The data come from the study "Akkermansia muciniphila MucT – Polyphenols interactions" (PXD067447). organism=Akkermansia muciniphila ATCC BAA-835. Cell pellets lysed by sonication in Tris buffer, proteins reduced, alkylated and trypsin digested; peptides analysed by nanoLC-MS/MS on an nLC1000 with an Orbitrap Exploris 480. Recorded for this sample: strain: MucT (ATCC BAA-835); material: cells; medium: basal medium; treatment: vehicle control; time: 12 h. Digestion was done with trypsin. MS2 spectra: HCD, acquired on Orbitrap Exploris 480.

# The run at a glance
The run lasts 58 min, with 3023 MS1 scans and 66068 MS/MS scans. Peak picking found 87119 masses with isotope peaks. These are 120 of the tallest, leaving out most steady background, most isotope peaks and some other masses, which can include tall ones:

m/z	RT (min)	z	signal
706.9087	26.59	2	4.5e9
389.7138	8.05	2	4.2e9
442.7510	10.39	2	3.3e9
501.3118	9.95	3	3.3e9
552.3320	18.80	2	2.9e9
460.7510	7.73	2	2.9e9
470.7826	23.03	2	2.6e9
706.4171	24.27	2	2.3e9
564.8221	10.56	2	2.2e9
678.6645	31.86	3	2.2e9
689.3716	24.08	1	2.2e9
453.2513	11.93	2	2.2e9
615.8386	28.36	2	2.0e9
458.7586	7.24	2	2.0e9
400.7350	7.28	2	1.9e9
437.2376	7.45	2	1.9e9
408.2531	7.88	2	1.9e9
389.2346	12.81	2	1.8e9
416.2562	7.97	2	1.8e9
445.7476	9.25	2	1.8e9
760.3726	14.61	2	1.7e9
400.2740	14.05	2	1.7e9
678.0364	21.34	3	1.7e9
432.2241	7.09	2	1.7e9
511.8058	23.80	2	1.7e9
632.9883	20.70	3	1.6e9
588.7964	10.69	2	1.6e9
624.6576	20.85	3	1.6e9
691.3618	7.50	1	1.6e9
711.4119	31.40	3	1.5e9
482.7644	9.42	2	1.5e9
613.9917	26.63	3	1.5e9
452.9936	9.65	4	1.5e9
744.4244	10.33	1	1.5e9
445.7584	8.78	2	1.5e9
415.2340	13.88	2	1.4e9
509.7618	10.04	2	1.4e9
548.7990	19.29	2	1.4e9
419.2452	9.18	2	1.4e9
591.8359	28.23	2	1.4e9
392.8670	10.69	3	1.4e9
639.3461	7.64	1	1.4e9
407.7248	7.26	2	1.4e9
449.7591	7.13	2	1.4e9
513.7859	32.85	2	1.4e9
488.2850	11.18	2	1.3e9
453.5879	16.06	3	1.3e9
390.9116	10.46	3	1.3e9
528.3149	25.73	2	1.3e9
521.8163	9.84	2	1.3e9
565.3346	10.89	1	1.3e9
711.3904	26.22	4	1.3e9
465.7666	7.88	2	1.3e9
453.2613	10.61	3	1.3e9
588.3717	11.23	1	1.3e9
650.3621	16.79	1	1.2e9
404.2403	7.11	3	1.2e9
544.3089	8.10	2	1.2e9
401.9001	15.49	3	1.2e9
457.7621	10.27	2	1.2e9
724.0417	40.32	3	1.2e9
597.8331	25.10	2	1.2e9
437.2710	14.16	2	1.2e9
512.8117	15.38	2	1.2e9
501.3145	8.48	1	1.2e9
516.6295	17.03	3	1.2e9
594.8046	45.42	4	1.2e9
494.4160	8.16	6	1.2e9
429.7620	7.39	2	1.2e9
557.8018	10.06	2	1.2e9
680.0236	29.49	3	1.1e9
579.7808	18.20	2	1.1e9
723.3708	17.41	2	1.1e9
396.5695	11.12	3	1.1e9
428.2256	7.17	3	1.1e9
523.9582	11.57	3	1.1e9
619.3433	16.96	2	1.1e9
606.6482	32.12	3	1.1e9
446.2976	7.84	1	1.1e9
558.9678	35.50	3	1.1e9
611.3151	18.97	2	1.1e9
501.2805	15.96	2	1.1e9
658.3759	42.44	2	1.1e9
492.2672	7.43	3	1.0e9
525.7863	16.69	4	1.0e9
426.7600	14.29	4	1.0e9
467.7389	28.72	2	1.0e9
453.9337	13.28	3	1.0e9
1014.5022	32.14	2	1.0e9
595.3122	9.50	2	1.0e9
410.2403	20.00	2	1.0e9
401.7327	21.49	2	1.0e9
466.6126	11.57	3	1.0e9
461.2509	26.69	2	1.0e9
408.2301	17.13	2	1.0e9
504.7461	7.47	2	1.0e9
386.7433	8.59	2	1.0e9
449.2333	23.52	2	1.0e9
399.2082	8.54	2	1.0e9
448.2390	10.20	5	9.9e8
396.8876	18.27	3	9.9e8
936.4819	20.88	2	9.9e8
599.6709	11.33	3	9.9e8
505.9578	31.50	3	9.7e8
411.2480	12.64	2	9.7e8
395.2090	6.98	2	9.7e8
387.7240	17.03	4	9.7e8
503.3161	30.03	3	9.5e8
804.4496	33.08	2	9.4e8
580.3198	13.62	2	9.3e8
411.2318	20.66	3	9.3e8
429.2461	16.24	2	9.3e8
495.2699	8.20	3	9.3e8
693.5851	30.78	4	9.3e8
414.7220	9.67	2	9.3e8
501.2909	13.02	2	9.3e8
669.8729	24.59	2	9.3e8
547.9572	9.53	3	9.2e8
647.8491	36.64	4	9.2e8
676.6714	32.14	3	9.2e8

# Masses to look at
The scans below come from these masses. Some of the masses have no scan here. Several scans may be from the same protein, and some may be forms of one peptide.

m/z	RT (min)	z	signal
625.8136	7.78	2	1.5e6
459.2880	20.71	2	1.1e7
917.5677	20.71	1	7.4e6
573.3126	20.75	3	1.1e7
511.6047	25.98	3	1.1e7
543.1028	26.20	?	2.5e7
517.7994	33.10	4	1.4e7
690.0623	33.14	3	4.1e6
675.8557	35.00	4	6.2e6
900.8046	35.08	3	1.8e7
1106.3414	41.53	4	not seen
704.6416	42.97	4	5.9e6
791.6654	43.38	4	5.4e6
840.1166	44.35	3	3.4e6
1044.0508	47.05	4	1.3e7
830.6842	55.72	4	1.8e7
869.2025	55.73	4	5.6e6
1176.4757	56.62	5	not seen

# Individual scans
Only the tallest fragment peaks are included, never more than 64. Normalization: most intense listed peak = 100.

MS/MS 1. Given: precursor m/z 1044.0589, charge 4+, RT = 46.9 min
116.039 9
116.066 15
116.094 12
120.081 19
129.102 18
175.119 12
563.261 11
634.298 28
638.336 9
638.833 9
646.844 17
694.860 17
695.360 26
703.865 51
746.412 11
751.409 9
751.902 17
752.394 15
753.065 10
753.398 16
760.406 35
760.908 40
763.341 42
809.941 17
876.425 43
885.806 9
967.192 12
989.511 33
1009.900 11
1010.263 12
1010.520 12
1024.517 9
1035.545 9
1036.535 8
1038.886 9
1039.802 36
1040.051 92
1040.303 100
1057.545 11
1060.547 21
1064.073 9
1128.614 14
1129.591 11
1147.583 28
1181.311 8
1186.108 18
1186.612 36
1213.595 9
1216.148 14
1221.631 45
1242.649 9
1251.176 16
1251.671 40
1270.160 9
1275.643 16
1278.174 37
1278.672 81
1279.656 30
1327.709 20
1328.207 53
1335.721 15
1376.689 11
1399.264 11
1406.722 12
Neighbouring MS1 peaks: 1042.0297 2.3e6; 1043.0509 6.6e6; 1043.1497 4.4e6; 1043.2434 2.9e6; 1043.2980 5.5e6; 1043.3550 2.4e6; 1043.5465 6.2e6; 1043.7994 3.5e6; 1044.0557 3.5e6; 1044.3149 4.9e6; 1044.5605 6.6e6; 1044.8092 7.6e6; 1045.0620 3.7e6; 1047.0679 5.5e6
Call: QFEFIRGPVFANIVLADEINRAPAKTQSALLEAMQER (99%)
Source protein: ATPase associated with various cellular activities AAA_3 (Amuc_2119, B2UPQ0)
Marked peaks: 1040.303 p-NH3++++ 13C2, 1040.051 p-NH3++++ 13C, 1278.672 y23++ 13C, 1328.207 y24++ 13C, 703.865 b12++, 876.425 y7, 763.341 y6, 760.908 b13++ 13C, 1251.671 b22++ 13C, 1278.174 y23++, 1186.612 y21++ 13C, 1039.802 p-NH3++++, 760.406 b13++, 989.511 y8, 1147.583 y10, 634.298 y5, 695.360 b12-H2O++ 13C, 1060.547 y9, 1327.709 y24++, 120.081 imm F, 1186.108 y21++, 809.941 b14++, 646.844 b11++, 694.860 b12-H2O++, 1275.643 y11, 1251.176 b22++, 175.119 y1, 1406.722 b12, 1399.264 b25++, 1376.689 y12, 563.261 y4, 1057.545 b9-NH3, 751.409 b13-H2O++, 1064.073 y19++, 638.833 b11-NH3++ 13C, 638.336 b11-NH3++, 1242.649 b22-NH3++

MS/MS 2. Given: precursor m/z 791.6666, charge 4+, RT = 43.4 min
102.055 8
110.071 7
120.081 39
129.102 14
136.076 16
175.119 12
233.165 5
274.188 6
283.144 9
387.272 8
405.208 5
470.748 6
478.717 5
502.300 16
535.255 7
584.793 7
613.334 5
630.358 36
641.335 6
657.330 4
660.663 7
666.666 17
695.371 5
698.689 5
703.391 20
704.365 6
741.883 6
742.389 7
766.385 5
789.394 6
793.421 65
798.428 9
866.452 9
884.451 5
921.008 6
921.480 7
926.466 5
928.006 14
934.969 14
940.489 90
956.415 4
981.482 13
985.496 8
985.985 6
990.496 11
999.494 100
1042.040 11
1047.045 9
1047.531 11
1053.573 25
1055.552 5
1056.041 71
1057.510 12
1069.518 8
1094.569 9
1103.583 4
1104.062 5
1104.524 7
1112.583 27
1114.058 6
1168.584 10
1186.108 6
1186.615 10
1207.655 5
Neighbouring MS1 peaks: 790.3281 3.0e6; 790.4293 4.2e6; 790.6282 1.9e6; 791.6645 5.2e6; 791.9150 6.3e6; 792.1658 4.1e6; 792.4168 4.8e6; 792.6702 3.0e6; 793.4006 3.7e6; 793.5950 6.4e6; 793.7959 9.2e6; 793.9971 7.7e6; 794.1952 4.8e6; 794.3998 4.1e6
Call: ETTGTRSEELKHILSGEEIIFYQDLVR (99%)
Source protein: ATPase associated with various cellular activities AAA_3 (Amuc_2119, B2UPQ0)
Marked peaks: 999.494 b18++, 940.489 y7, 1056.041 b19++, 793.421 y6, 120.081 imm F, 630.358 y5, 1112.583 b20++, 1053.573 y8, 666.666 b18+++, 136.076 imm Y, 502.300 y4, 934.969 b17++, 175.119 y1, 990.496 b18-H2O++, 1047.531 b19-NH3++, 1186.615 b21++ 13C, 798.428 b14++, 387.272 y3, 102.055 a1, 1104.524 b10, 742.389 b13++ 13C, 110.071 imm H, 274.188 y2, 470.748 y7++, 741.883 b13++, 1186.108 b21++, 704.365 b19+++, 926.466 b24+++, 613.334 y5-NH3, 1104.062 b20-NH3++, 1103.583 b20-H2O++

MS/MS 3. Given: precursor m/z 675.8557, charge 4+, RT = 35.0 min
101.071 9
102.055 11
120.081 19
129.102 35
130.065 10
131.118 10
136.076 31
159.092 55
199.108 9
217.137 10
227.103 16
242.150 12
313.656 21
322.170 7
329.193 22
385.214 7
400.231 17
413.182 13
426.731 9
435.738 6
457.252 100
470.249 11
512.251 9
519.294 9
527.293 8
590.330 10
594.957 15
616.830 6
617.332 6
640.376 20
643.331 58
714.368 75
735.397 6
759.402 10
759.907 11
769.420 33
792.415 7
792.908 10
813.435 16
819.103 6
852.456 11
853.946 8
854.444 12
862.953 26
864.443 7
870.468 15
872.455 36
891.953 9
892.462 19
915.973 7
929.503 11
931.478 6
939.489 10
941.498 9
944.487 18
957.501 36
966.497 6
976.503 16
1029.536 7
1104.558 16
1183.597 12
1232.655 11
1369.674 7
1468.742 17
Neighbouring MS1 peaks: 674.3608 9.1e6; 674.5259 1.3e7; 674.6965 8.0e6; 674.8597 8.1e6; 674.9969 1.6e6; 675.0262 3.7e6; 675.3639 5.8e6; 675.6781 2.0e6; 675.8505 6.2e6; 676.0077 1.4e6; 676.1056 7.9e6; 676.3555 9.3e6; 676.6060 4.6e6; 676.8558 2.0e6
Call: ATRPTLETSPEWVKQYVAWGAGPR (99%)
Source protein: ATPase associated with various cellular activities AAA_3 (Amuc_2119, B2UPQ0)
Marked peaks: 457.252 y5, 714.368 y7, 643.331 y6, 159.092 imm W, 872.455 y15++, 957.501 b9, 769.420 b7, 136.076 imm Y, 862.953 b15++, 329.193 b3, 313.656 y6-NH3++, 640.376 b6, 944.487 b16++, 400.231 y4, 1468.742 b13, 227.103 internal PE, 813.435 y8, 976.503 y9, 1104.558 y10, 870.468 b8, 413.182 internal PEW, 854.444 b15-NH3++, 1183.597 b11, 852.456 b8-H2O, 470.249 b9-H2O++, 1232.655 y11, 102.055 imm E, 759.907 y13++ 13C, 929.503 a9, 759.402 y13++, 939.489 b9-H2O, 199.108 internal PT, 512.251 internal PEWV, 519.294 internal VKQY, 101.071 imm Q, 426.731 b8-H2O++, 853.946 b15-H2O++, 527.293 b5, 322.170 y6++, 915.973 y16++, 385.214 b7++, 1369.674 b12, 1029.536 b18++, 617.332 y11++ 13C, 435.738 b8++, 616.830 y11++, 966.497 y17++

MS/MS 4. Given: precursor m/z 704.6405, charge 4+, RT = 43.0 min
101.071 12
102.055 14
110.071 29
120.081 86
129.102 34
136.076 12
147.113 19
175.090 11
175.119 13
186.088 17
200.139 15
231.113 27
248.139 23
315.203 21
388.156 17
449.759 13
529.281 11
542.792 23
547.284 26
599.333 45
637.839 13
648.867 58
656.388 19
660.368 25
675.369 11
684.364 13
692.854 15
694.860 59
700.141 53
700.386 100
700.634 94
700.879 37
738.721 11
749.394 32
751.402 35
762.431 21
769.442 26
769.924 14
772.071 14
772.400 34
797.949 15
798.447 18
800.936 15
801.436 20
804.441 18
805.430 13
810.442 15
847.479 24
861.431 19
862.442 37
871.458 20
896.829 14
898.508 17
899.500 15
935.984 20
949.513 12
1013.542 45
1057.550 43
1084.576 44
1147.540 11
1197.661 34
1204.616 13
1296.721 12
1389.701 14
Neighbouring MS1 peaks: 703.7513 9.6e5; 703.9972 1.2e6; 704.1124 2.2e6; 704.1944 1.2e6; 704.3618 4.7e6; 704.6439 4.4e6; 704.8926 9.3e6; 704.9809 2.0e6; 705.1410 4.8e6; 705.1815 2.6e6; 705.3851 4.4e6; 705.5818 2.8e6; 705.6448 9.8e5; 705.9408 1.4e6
Call: QFEFIRGPVFANIVLADEINRAPAK (99%)
Source protein: ATPase associated with various cellular activities AAA_3 (Amuc_2119, B2UPQ0)
Marked peaks: 700.386 p-NH3++++, 700.634 p-NH3++++ 13C, 120.081 imm F, 694.860 b12-H2O++, 648.867 y12++, 700.141 p-H2O++++, 599.333 y11++, 1013.542 y9, 1084.576 y10, 1057.550 b9-NH3, 700.879 p-NH3++++ 13C2, 751.402 b13-H2O++, 1197.661 y11, 129.102 y1-H2O, 847.479 y23+++, 248.139 a2, 542.792 y10++, 762.431 y14++, 315.203 y3, 801.436 b14-H2O++ 13C, 147.113 y1, 656.388 y6, 861.431 b7-NH3, 798.447 y15++ 13C, 898.508 y8, 186.088 internal AN, 800.936 b14-H2O++, 200.139 y2-H2O, 797.949 y15++, 1389.701 b12-NH3, 102.055 imm E, 1204.616 b10-NH3, 449.759 y8++, 637.839 b11-H2O++, 101.071 a1, 1296.721 y12, 529.281 b9-NH3++

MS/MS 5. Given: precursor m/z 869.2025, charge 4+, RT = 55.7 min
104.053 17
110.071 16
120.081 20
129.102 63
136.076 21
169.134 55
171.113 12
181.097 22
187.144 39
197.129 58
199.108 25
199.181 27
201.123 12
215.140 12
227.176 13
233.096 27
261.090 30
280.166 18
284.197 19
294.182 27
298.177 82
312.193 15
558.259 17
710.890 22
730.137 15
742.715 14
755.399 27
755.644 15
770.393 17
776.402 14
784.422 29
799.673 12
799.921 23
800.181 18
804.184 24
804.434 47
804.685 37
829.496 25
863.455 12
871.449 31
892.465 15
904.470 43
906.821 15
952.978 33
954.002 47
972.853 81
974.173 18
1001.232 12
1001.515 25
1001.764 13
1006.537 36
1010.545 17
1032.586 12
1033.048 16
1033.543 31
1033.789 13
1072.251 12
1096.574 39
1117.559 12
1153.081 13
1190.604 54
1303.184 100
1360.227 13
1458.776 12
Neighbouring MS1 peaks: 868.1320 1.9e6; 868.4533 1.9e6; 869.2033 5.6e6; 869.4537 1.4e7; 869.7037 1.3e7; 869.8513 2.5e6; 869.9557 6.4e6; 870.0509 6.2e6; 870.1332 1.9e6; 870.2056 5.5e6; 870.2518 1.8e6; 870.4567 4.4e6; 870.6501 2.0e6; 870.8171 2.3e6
Call: MEPVTPTLPDDDVAAIDRLGAIYKELSSELSK (90%)
Source protein: ATPase associated with various cellular activities AAA_3 (Amuc_2119, B2UPQ0)
Marked peaks: 1303.184 y24++, 298.177 internal PVT, 972.853 y27+++, 129.102 y1-H2O, 804.434 y30++++ 13C, 904.470 b25+++, 804.685 y30++++ 13C2, 1006.537 y28+++, 261.090 b2, 294.182 internal PTL-H2O, 233.096 a2, 804.184 y30++++, 136.076 imm Y, 280.166 internal PVT-H2O, 104.053 imm M, 558.259 b5, 312.193 internal PTL, 906.821 y25+++, 892.465 y8, 1032.586 y19++, 1458.776 y27++

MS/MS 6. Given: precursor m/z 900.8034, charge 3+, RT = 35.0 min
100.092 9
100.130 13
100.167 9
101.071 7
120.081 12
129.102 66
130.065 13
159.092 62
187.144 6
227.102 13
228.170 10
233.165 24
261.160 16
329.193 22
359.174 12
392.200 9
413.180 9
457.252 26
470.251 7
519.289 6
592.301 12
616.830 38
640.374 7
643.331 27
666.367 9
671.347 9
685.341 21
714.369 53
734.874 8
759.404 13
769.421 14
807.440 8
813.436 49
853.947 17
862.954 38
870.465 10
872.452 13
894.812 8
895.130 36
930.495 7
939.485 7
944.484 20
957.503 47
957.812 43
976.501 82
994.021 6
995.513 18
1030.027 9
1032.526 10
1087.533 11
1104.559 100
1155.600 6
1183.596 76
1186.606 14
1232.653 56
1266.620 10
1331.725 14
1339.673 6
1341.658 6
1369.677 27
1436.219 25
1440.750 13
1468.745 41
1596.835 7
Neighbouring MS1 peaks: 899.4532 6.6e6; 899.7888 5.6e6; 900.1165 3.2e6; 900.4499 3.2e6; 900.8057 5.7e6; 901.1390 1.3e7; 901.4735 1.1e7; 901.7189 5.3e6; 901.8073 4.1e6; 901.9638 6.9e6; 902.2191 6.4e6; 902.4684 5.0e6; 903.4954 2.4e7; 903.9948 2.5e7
The same neutral mass as scan 3, in a different charge state and at about the same time. Recurring here: that scan's y7, y8, y9, y10, y11, y11++, y13++ and y15++.
Call: ATRPTLETSPEWVKQYVAWGAGPR (99%)
Source protein: ATPase associated with various cellular activities AAA_3 (Amuc_2119, B2UPQ0)
Marked peaks: 1104.559 y10, 976.501 y9, 1183.596 b11, 159.092 imm W, 1232.653 y11, 714.369 y7, 813.436 y8, 957.503 b9, 1468.745 b13, 616.830 y11++, 862.954 b15++, 895.130 p-NH3+++, 643.331 y6, 1369.677 b12, 457.252 y5, 329.193 b3, 685.341 b12++, 944.484 b16++, 853.947 b15-H2O++, 1186.606 b21++, 1331.725 y12, 769.421 b7, 1440.750 a13, 759.404 y13++, 872.452 y15++, 227.102 internal PE, 592.301 b11++, 1087.533 y10-NH3, 228.170 internal VK, 870.465 b8, 413.180 internal PEW, 666.367 y12++, 734.874 b13++, 939.485 b9-H2O, 470.251 b9-H2O++, 101.071 imm Q, 1596.835 b14, 640.374 b6, 1155.600 a11, 994.021 b17++

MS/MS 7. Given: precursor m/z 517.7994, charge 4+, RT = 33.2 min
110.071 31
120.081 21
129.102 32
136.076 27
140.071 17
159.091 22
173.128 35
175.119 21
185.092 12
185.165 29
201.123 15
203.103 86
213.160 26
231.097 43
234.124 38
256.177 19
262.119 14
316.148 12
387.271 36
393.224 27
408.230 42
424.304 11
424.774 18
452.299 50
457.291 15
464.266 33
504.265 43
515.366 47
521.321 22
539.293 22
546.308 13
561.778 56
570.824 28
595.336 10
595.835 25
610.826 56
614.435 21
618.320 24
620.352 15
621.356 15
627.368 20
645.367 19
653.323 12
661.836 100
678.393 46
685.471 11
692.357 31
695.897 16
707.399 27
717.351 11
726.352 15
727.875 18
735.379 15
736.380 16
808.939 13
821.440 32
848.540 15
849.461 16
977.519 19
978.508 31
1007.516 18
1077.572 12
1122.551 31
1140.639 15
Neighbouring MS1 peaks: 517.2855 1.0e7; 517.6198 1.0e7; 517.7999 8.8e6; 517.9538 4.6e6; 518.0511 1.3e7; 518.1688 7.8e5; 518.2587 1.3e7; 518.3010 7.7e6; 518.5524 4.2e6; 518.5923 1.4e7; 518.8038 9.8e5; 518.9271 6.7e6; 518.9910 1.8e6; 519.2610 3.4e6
Call: RVPVPEHIYEYAVKLVR (99%)
Source protein: ATPase associated with various cellular activities AAA_3 (Amuc_2119, B2UPQ0)
Marked peaks: 610.826 b10++, 452.299 b4, 515.366 y4, 678.393 b6, 408.230 b7++, 387.271 y3, 464.266 y11+++, 110.071 imm H, 692.357 b11++, 570.824 y9++, 136.076 imm Y, 614.435 y5, 120.081 b2-NH3++, 175.119 y1, 627.368 y10++, 256.177 b2, 727.875 b12++, 424.774 y7++, 695.897 y11++, 848.540 y7, 1140.639 y9, 546.308 b9++, 808.939 y13++, 685.471 y6, 424.304 a4
Another precursor seems to contribute: TESLDWNWKFAR, charge 3, m/z 518.26; its peaks: 231.097 b2, 393.224 y3, 521.321 y4, 707.399 y5, 821.440 y6, 1007.516 y7, 1122.551 y8

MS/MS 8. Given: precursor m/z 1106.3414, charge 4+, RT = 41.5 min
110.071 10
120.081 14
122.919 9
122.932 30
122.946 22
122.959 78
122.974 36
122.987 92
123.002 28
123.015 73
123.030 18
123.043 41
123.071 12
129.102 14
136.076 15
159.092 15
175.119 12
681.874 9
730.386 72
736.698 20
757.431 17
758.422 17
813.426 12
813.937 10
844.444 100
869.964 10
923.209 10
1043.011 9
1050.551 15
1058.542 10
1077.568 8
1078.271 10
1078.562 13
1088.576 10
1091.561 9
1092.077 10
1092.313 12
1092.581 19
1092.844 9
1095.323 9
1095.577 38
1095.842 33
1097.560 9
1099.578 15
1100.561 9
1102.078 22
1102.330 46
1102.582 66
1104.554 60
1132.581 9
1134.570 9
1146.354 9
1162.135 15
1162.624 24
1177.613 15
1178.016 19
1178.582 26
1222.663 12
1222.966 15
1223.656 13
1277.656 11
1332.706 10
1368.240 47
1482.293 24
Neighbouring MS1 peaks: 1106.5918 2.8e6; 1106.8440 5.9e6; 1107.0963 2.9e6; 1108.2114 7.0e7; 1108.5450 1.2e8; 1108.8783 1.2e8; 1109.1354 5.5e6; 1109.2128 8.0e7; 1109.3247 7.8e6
Call: AALQGSYIVRREDIDAIVEPVLMHRVVTNFAAESQGITPR (60%)
Source protein: ATPase associated with various cellular activities AAA_3 (Amuc_2119, B2UPQ0), if the peptide is right
Marked peaks: 844.444 b15++, 730.386 b13++, 1102.582 p-NH3++++ 13C2, 1368.240 y25++, 1102.330 p-NH3++++ 13C, 1482.293 y27++, 1102.078 p-NH3++++, 758.422 y7, 136.076 imm Y, 1050.551 b19++, 1162.135 y21++, 120.081 imm F, 175.119 y1, 1332.706 y24++, 110.071 imm H, 1088.576 y39++++

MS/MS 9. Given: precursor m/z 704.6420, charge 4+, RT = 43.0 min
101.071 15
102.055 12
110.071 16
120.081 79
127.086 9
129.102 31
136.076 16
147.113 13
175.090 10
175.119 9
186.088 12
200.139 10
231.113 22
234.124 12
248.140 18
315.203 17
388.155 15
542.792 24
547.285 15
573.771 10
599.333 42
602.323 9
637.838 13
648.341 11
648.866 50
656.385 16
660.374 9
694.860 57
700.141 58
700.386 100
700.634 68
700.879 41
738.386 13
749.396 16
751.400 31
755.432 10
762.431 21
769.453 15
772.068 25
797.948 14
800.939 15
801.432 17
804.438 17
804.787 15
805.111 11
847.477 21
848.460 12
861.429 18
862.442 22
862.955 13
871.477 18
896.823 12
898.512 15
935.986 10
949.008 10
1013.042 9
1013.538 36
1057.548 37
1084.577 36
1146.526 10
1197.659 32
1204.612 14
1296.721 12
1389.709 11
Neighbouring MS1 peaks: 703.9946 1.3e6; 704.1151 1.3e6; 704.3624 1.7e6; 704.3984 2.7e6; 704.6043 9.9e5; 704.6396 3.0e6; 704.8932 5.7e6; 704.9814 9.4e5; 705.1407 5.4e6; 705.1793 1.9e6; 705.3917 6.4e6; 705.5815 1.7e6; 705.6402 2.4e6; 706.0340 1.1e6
The same precursor as scan 4 and at about the same time. The peaks in common include scan 4's y10++, y11, y11++, y12, y12++, y14++, y15++ and y23+++.
Call: QFEFIRGPVFANIVLADEINRAPAK (99%)
Source protein: ATPase associated with various cellular activities AAA_3 (Amuc_2119, B2UPQ0)
Marked peaks: 700.386 p-NH3++++, 120.081 imm F, 700.634 p-NH3++++ 13C, 700.141 p-H2O++++, 694.860 b12-H2O++, 648.866 y12++, 599.333 y11++, 700.879 p-NH3++++ 13C2, 1057.548 b9-NH3, 1084.577 y10, 1013.538 y9, 1197.659 y11, 129.102 y1-H2O, 751.400 b13-H2O++, 542.792 y10++, 762.431 y14++, 847.477 y23+++, 248.140 a2, 871.477 y16++, 861.429 b7-NH3, 801.432 b14-NH3++, 315.203 y3, 656.385 y6, 800.939 b14-H2O++, 101.071 a1, 898.512 y8, 797.948 y15++, 1204.612 b10-NH3, 147.113 y1, 637.838 b11-H2O++, 1296.721 y12, 186.088 internal AN, 102.055 imm E, 755.432 y21+++, 200.139 y2-H2O, 602.323 b10-H2O++

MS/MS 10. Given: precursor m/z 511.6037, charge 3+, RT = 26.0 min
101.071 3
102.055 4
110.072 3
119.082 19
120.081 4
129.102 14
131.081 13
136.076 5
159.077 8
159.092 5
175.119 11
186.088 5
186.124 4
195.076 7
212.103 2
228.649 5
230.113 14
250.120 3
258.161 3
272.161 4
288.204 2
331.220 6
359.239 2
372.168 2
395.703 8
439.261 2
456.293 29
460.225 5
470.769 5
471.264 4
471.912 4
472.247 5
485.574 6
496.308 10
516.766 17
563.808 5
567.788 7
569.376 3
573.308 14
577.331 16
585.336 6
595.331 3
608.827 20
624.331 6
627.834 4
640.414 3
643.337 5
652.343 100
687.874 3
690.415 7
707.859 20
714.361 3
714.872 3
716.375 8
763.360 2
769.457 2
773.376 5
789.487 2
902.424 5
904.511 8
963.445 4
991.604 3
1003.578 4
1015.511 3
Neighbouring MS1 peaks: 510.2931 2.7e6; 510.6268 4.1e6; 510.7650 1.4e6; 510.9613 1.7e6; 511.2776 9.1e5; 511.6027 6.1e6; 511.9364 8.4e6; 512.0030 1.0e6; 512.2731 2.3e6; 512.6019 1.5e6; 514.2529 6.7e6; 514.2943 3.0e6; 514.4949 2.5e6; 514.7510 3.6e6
Call: TQSALLEAMQERR (90%)
Source protein: ATPase associated with various cellular activities AAA_3 (Amuc_2119, B2UPQ0)
Marked peaks: 652.343 y11++, 608.827 y10++, 707.859 y12-NH3++, 516.766 y8++, 573.308 y9++, 230.113 b2, 131.081 internal SA-CO, 175.119 y1, 159.077 internal SA, 716.375 y12++, 395.703 y6++, 331.220 y2, 460.225 y7++, 643.337 y11-H2O++, 773.376 y6-NH3, 102.055 imm E, 272.161 internal SAL, 101.071 imm Q, 212.103 b2-H2O

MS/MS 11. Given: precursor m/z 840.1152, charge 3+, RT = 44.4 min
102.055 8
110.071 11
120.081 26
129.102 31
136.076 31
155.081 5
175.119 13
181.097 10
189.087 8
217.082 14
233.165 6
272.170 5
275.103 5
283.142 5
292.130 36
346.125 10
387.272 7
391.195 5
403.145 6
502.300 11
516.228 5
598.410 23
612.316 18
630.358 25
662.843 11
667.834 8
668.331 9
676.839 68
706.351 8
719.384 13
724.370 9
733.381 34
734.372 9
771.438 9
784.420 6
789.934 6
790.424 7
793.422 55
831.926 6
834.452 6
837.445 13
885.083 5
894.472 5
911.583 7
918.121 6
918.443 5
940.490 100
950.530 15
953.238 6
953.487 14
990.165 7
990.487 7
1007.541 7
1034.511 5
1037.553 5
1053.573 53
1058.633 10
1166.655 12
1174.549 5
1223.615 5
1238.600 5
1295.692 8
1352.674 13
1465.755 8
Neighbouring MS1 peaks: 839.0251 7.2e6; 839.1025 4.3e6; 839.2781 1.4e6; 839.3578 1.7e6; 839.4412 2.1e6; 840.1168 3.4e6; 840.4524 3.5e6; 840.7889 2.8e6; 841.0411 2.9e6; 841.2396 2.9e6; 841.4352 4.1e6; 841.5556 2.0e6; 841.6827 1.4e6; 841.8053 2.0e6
Relative to scan 2, this peptide measures about 645.31 Da lighter. The peaks in common include that scan's y1, y3, y4, y5, y6, y7 and y8. Shifted by that mass, divided by the ion's charge: scan 2's b17++ to 612.316 (b11++ here), b18++ to 676.839 (b12++ here), b19++ to 733.381 (b13++ here).
Call: SEELKHILSGEEIIFYQDLVR (99%)
Source protein: ATPase associated with various cellular activities AAA_3 (Amuc_2119, B2UPQ0)
Marked peaks: 940.490 y7, 676.839 b12++, 793.422 y6, 1053.573 y8, 292.130 internal YQ, 733.381 b13++, 136.076 imm Y, 120.081 imm F, 630.358 y5, 612.316 b11++, 950.530 b8, 217.082 b2, 837.445 b7, 175.119 y1, 1352.674 b12, 1166.655 y9, 110.071 imm H, 502.300 y4, 346.125 b3, 724.370 b6, 668.331 b12-NH3++, 102.055 imm E, 189.087 a2, 706.351 b6-H2O, 1465.755 b13, 1295.692 y10, 667.834 b12-H2O++, 387.272 y3, 403.145 internal SGEE, 1223.615 b11, 1037.553 b9

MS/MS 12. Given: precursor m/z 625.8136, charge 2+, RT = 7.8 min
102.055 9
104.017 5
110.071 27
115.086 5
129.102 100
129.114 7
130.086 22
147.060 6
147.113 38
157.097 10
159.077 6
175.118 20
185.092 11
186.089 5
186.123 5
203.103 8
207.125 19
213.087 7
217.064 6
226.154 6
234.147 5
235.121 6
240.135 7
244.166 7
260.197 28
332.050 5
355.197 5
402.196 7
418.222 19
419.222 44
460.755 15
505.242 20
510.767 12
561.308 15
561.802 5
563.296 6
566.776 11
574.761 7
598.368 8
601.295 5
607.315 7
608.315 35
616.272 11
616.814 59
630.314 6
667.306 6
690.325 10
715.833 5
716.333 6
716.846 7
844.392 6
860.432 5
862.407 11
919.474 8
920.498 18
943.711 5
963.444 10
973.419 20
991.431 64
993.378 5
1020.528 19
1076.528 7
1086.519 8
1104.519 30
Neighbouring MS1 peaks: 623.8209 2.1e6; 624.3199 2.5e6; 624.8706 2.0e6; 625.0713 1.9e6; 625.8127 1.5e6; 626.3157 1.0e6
Call: ETTGTRSEELK (99%)
Source protein: ATPase associated with various cellular activities AAA_3 (Amuc_2119, B2UPQ0)
Marked peaks: 129.102 y1-H2O, 991.431 b9, 616.814 p-H2O++, 147.113 y1, 1104.519 b10, 260.197 y2, 130.086 y1-NH3, 973.419 b9-H2O, 1020.528 y9, 510.767 y9++, 102.055 a1, 203.103 a2, 1086.519 b10-H2O, 919.474 y8, 129.114 imm R, 213.087 b2-H2O, 844.392 b8-H2O

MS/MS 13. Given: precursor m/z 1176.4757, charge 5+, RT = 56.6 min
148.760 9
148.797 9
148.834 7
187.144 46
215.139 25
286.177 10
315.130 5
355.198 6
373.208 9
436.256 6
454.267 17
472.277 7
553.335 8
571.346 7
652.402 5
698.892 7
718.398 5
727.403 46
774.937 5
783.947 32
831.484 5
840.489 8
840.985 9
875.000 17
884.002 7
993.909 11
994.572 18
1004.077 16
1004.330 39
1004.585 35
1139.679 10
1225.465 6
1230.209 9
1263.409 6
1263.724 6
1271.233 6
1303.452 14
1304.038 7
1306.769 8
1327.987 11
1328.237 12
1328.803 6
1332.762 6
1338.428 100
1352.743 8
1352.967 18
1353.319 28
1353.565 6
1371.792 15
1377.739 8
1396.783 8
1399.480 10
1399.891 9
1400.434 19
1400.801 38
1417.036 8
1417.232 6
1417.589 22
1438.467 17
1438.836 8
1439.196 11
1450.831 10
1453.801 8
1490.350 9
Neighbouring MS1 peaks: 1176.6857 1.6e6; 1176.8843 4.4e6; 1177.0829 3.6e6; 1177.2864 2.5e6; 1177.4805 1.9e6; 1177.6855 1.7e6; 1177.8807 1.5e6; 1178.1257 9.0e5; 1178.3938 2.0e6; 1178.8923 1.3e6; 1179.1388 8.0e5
Call: no reliable match

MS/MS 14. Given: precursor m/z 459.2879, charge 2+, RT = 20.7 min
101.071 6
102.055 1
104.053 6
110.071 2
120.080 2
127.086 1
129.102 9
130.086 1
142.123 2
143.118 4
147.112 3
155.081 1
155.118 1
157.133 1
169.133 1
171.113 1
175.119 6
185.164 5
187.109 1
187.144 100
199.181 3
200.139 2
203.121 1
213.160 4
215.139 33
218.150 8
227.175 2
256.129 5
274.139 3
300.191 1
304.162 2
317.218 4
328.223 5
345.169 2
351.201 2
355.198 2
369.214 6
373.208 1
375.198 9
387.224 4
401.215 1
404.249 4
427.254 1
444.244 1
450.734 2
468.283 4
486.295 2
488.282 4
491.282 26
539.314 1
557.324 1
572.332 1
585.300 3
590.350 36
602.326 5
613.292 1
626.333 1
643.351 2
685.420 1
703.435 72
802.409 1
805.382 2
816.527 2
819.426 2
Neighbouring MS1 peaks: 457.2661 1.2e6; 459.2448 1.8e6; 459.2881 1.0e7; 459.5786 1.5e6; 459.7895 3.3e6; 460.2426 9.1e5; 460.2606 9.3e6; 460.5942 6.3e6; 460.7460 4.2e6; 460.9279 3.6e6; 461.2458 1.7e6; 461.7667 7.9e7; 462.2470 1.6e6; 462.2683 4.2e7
Call: TLLVSSVAK (99%)
Source protein: ATPase associated with various cellular activities AAA_3 (Amuc_2119, B2UPQ0)
Marked peaks: 187.144 a2, 703.435 y7, 590.350 y6, 215.139 b2, 491.282 y5, 129.102 y1-H2O, 218.150 y2, 185.164 internal LV-CO, 328.223 b3, 256.129 internal VSS-H2O, 143.118 internal VA-CO, 404.249 y4, 317.218 y3, 213.160 internal LV, 387.224 y4-NH3, 147.112 y1, 274.139 internal VSS, 199.181 internal LL-CO, 200.139 y2-H2O, 227.175 internal LL, 685.420 y7-H2O, 187.109 internal VS, 130.086 y1-NH3, 171.113 internal VA, 300.191 y3-NH3, 373.208 internal VSSV

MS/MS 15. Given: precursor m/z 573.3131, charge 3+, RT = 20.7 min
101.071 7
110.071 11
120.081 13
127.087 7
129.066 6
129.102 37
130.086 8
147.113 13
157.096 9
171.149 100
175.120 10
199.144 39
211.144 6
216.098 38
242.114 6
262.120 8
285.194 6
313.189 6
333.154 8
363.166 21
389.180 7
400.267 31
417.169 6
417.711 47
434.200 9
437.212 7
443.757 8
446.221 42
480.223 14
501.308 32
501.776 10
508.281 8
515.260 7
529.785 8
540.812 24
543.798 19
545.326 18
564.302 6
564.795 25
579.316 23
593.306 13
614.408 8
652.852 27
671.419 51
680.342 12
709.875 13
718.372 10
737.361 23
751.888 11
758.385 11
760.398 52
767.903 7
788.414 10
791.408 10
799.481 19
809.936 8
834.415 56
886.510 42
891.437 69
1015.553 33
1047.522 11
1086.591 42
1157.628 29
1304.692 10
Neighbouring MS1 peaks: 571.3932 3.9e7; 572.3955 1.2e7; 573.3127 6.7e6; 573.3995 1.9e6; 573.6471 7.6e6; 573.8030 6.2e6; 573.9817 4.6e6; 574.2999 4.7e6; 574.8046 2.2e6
Call: VVTNFAAESQGITPRK (99%)
Source protein: ATPase associated with various cellular activities AAA_3 (Amuc_2119, B2UPQ0)
Marked peaks: 171.149 a2, 760.398 y14++, 671.419 y6, 1086.591 y10, 886.510 y8, 199.144 b2, 216.098 internal TN, 129.102 y1-H2O, 1015.553 y9, 400.267 y3, 1157.628 y11, 652.852 y12++, 579.316 y11++, 363.166 internal TNF, 799.481 y7, 543.798 y10++, 147.113 y1, 120.081 imm F, 709.875 y13++, 751.888 y14-NH3++, 1047.522 b10, 1304.692 y12, 434.200 internal TNFA, 130.086 y1-NH3, 809.936 y15++, 508.281 y9++, 262.120 internal NF, 443.757 y8++, 333.154 internal NFA, 101.071 imm Q
Another precursor seems to contribute: VGVGPGSICTTR, charge 2, m/z 573.80; its peaks: 157.096 b2, 175.120 y1, 313.189 b4, 480.223 y4, 593.306 y5, 680.342 y6, 737.361 y7, 834.415 y8, 891.437 y9

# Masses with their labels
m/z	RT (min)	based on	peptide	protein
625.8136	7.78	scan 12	ETTGTRSEELK	ATPase associated with various cellular activities AAA_3 (B2UPQ0)
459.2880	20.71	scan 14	TLLVSSVAK	ATPase associated with various cellular activities AAA_3 (B2UPQ0)
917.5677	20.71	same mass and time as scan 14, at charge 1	TLLVSSVAK	ATPase associated with various cellular activities AAA_3 (B2UPQ0)
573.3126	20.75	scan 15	VVTNFAAESQGITPRK	ATPase associated with various cellular activities AAA_3 (B2UPQ0)
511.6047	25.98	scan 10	TQSALLEAMQERR	ATPase associated with various cellular activities AAA_3 (B2UPQ0)
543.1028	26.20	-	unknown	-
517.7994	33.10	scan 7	RVPVPEHIYEYAVKLVR	ATPase associated with various cellular activities AAA_3 (B2UPQ0)
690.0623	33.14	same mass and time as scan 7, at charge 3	RVPVPEHIYEYAVKLVR	ATPase associated with various cellular activities AAA_3 (B2UPQ0)
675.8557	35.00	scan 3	ATRPTLETSPEWVKQYVAWGAGPR	ATPase associated with various cellular activities AAA_3 (B2UPQ0)
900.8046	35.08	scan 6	ATRPTLETSPEWVKQYVAWGAGPR	ATPase associated with various cellular activities AAA_3 (B2UPQ0)
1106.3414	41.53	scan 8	AALQGSYIVRREDIDAIVEPVLMHRVVTNFAAESQGITPR (uncertain)	ATPase associated with various cellular activities AAA_3 (B2UPQ0), if the peptide is right
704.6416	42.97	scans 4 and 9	QFEFIRGPVFANIVLADEINRAPAK	ATPase associated with various cellular activities AAA_3 (B2UPQ0)
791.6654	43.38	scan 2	ETTGTRSEELKHILSGEEIIFYQDLVR	ATPase associated with various cellular activities AAA_3 (B2UPQ0)
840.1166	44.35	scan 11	SEELKHILSGEEIIFYQDLVR	ATPase associated with various cellular activities AAA_3 (B2UPQ0)
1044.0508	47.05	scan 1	QFEFIRGPVFANIVLADEINRAPAKTQSALLEAMQER	ATPase associated with various cellular activities AAA_3 (B2UPQ0)
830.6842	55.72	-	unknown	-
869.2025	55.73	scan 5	MEPVTPTLPDDDVAAIDRLGAIYKELSSELSK	ATPase associated with various cellular activities AAA_3 (B2UPQ0)
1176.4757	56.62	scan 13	unknown	-

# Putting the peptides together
- Scans 1, 2, 3, 4, 5, 6, 7, 9, 10, 11, 12, 14 and 15: 11 peptides of ATPase associated with various cellular activities AAA_3 (Amuc_2119, B2UPQ0). These scans cover residues 1-32, 65-73, 109-146, 205-272 and 310-325 of its 334 residues. Scan 8 may belong here too.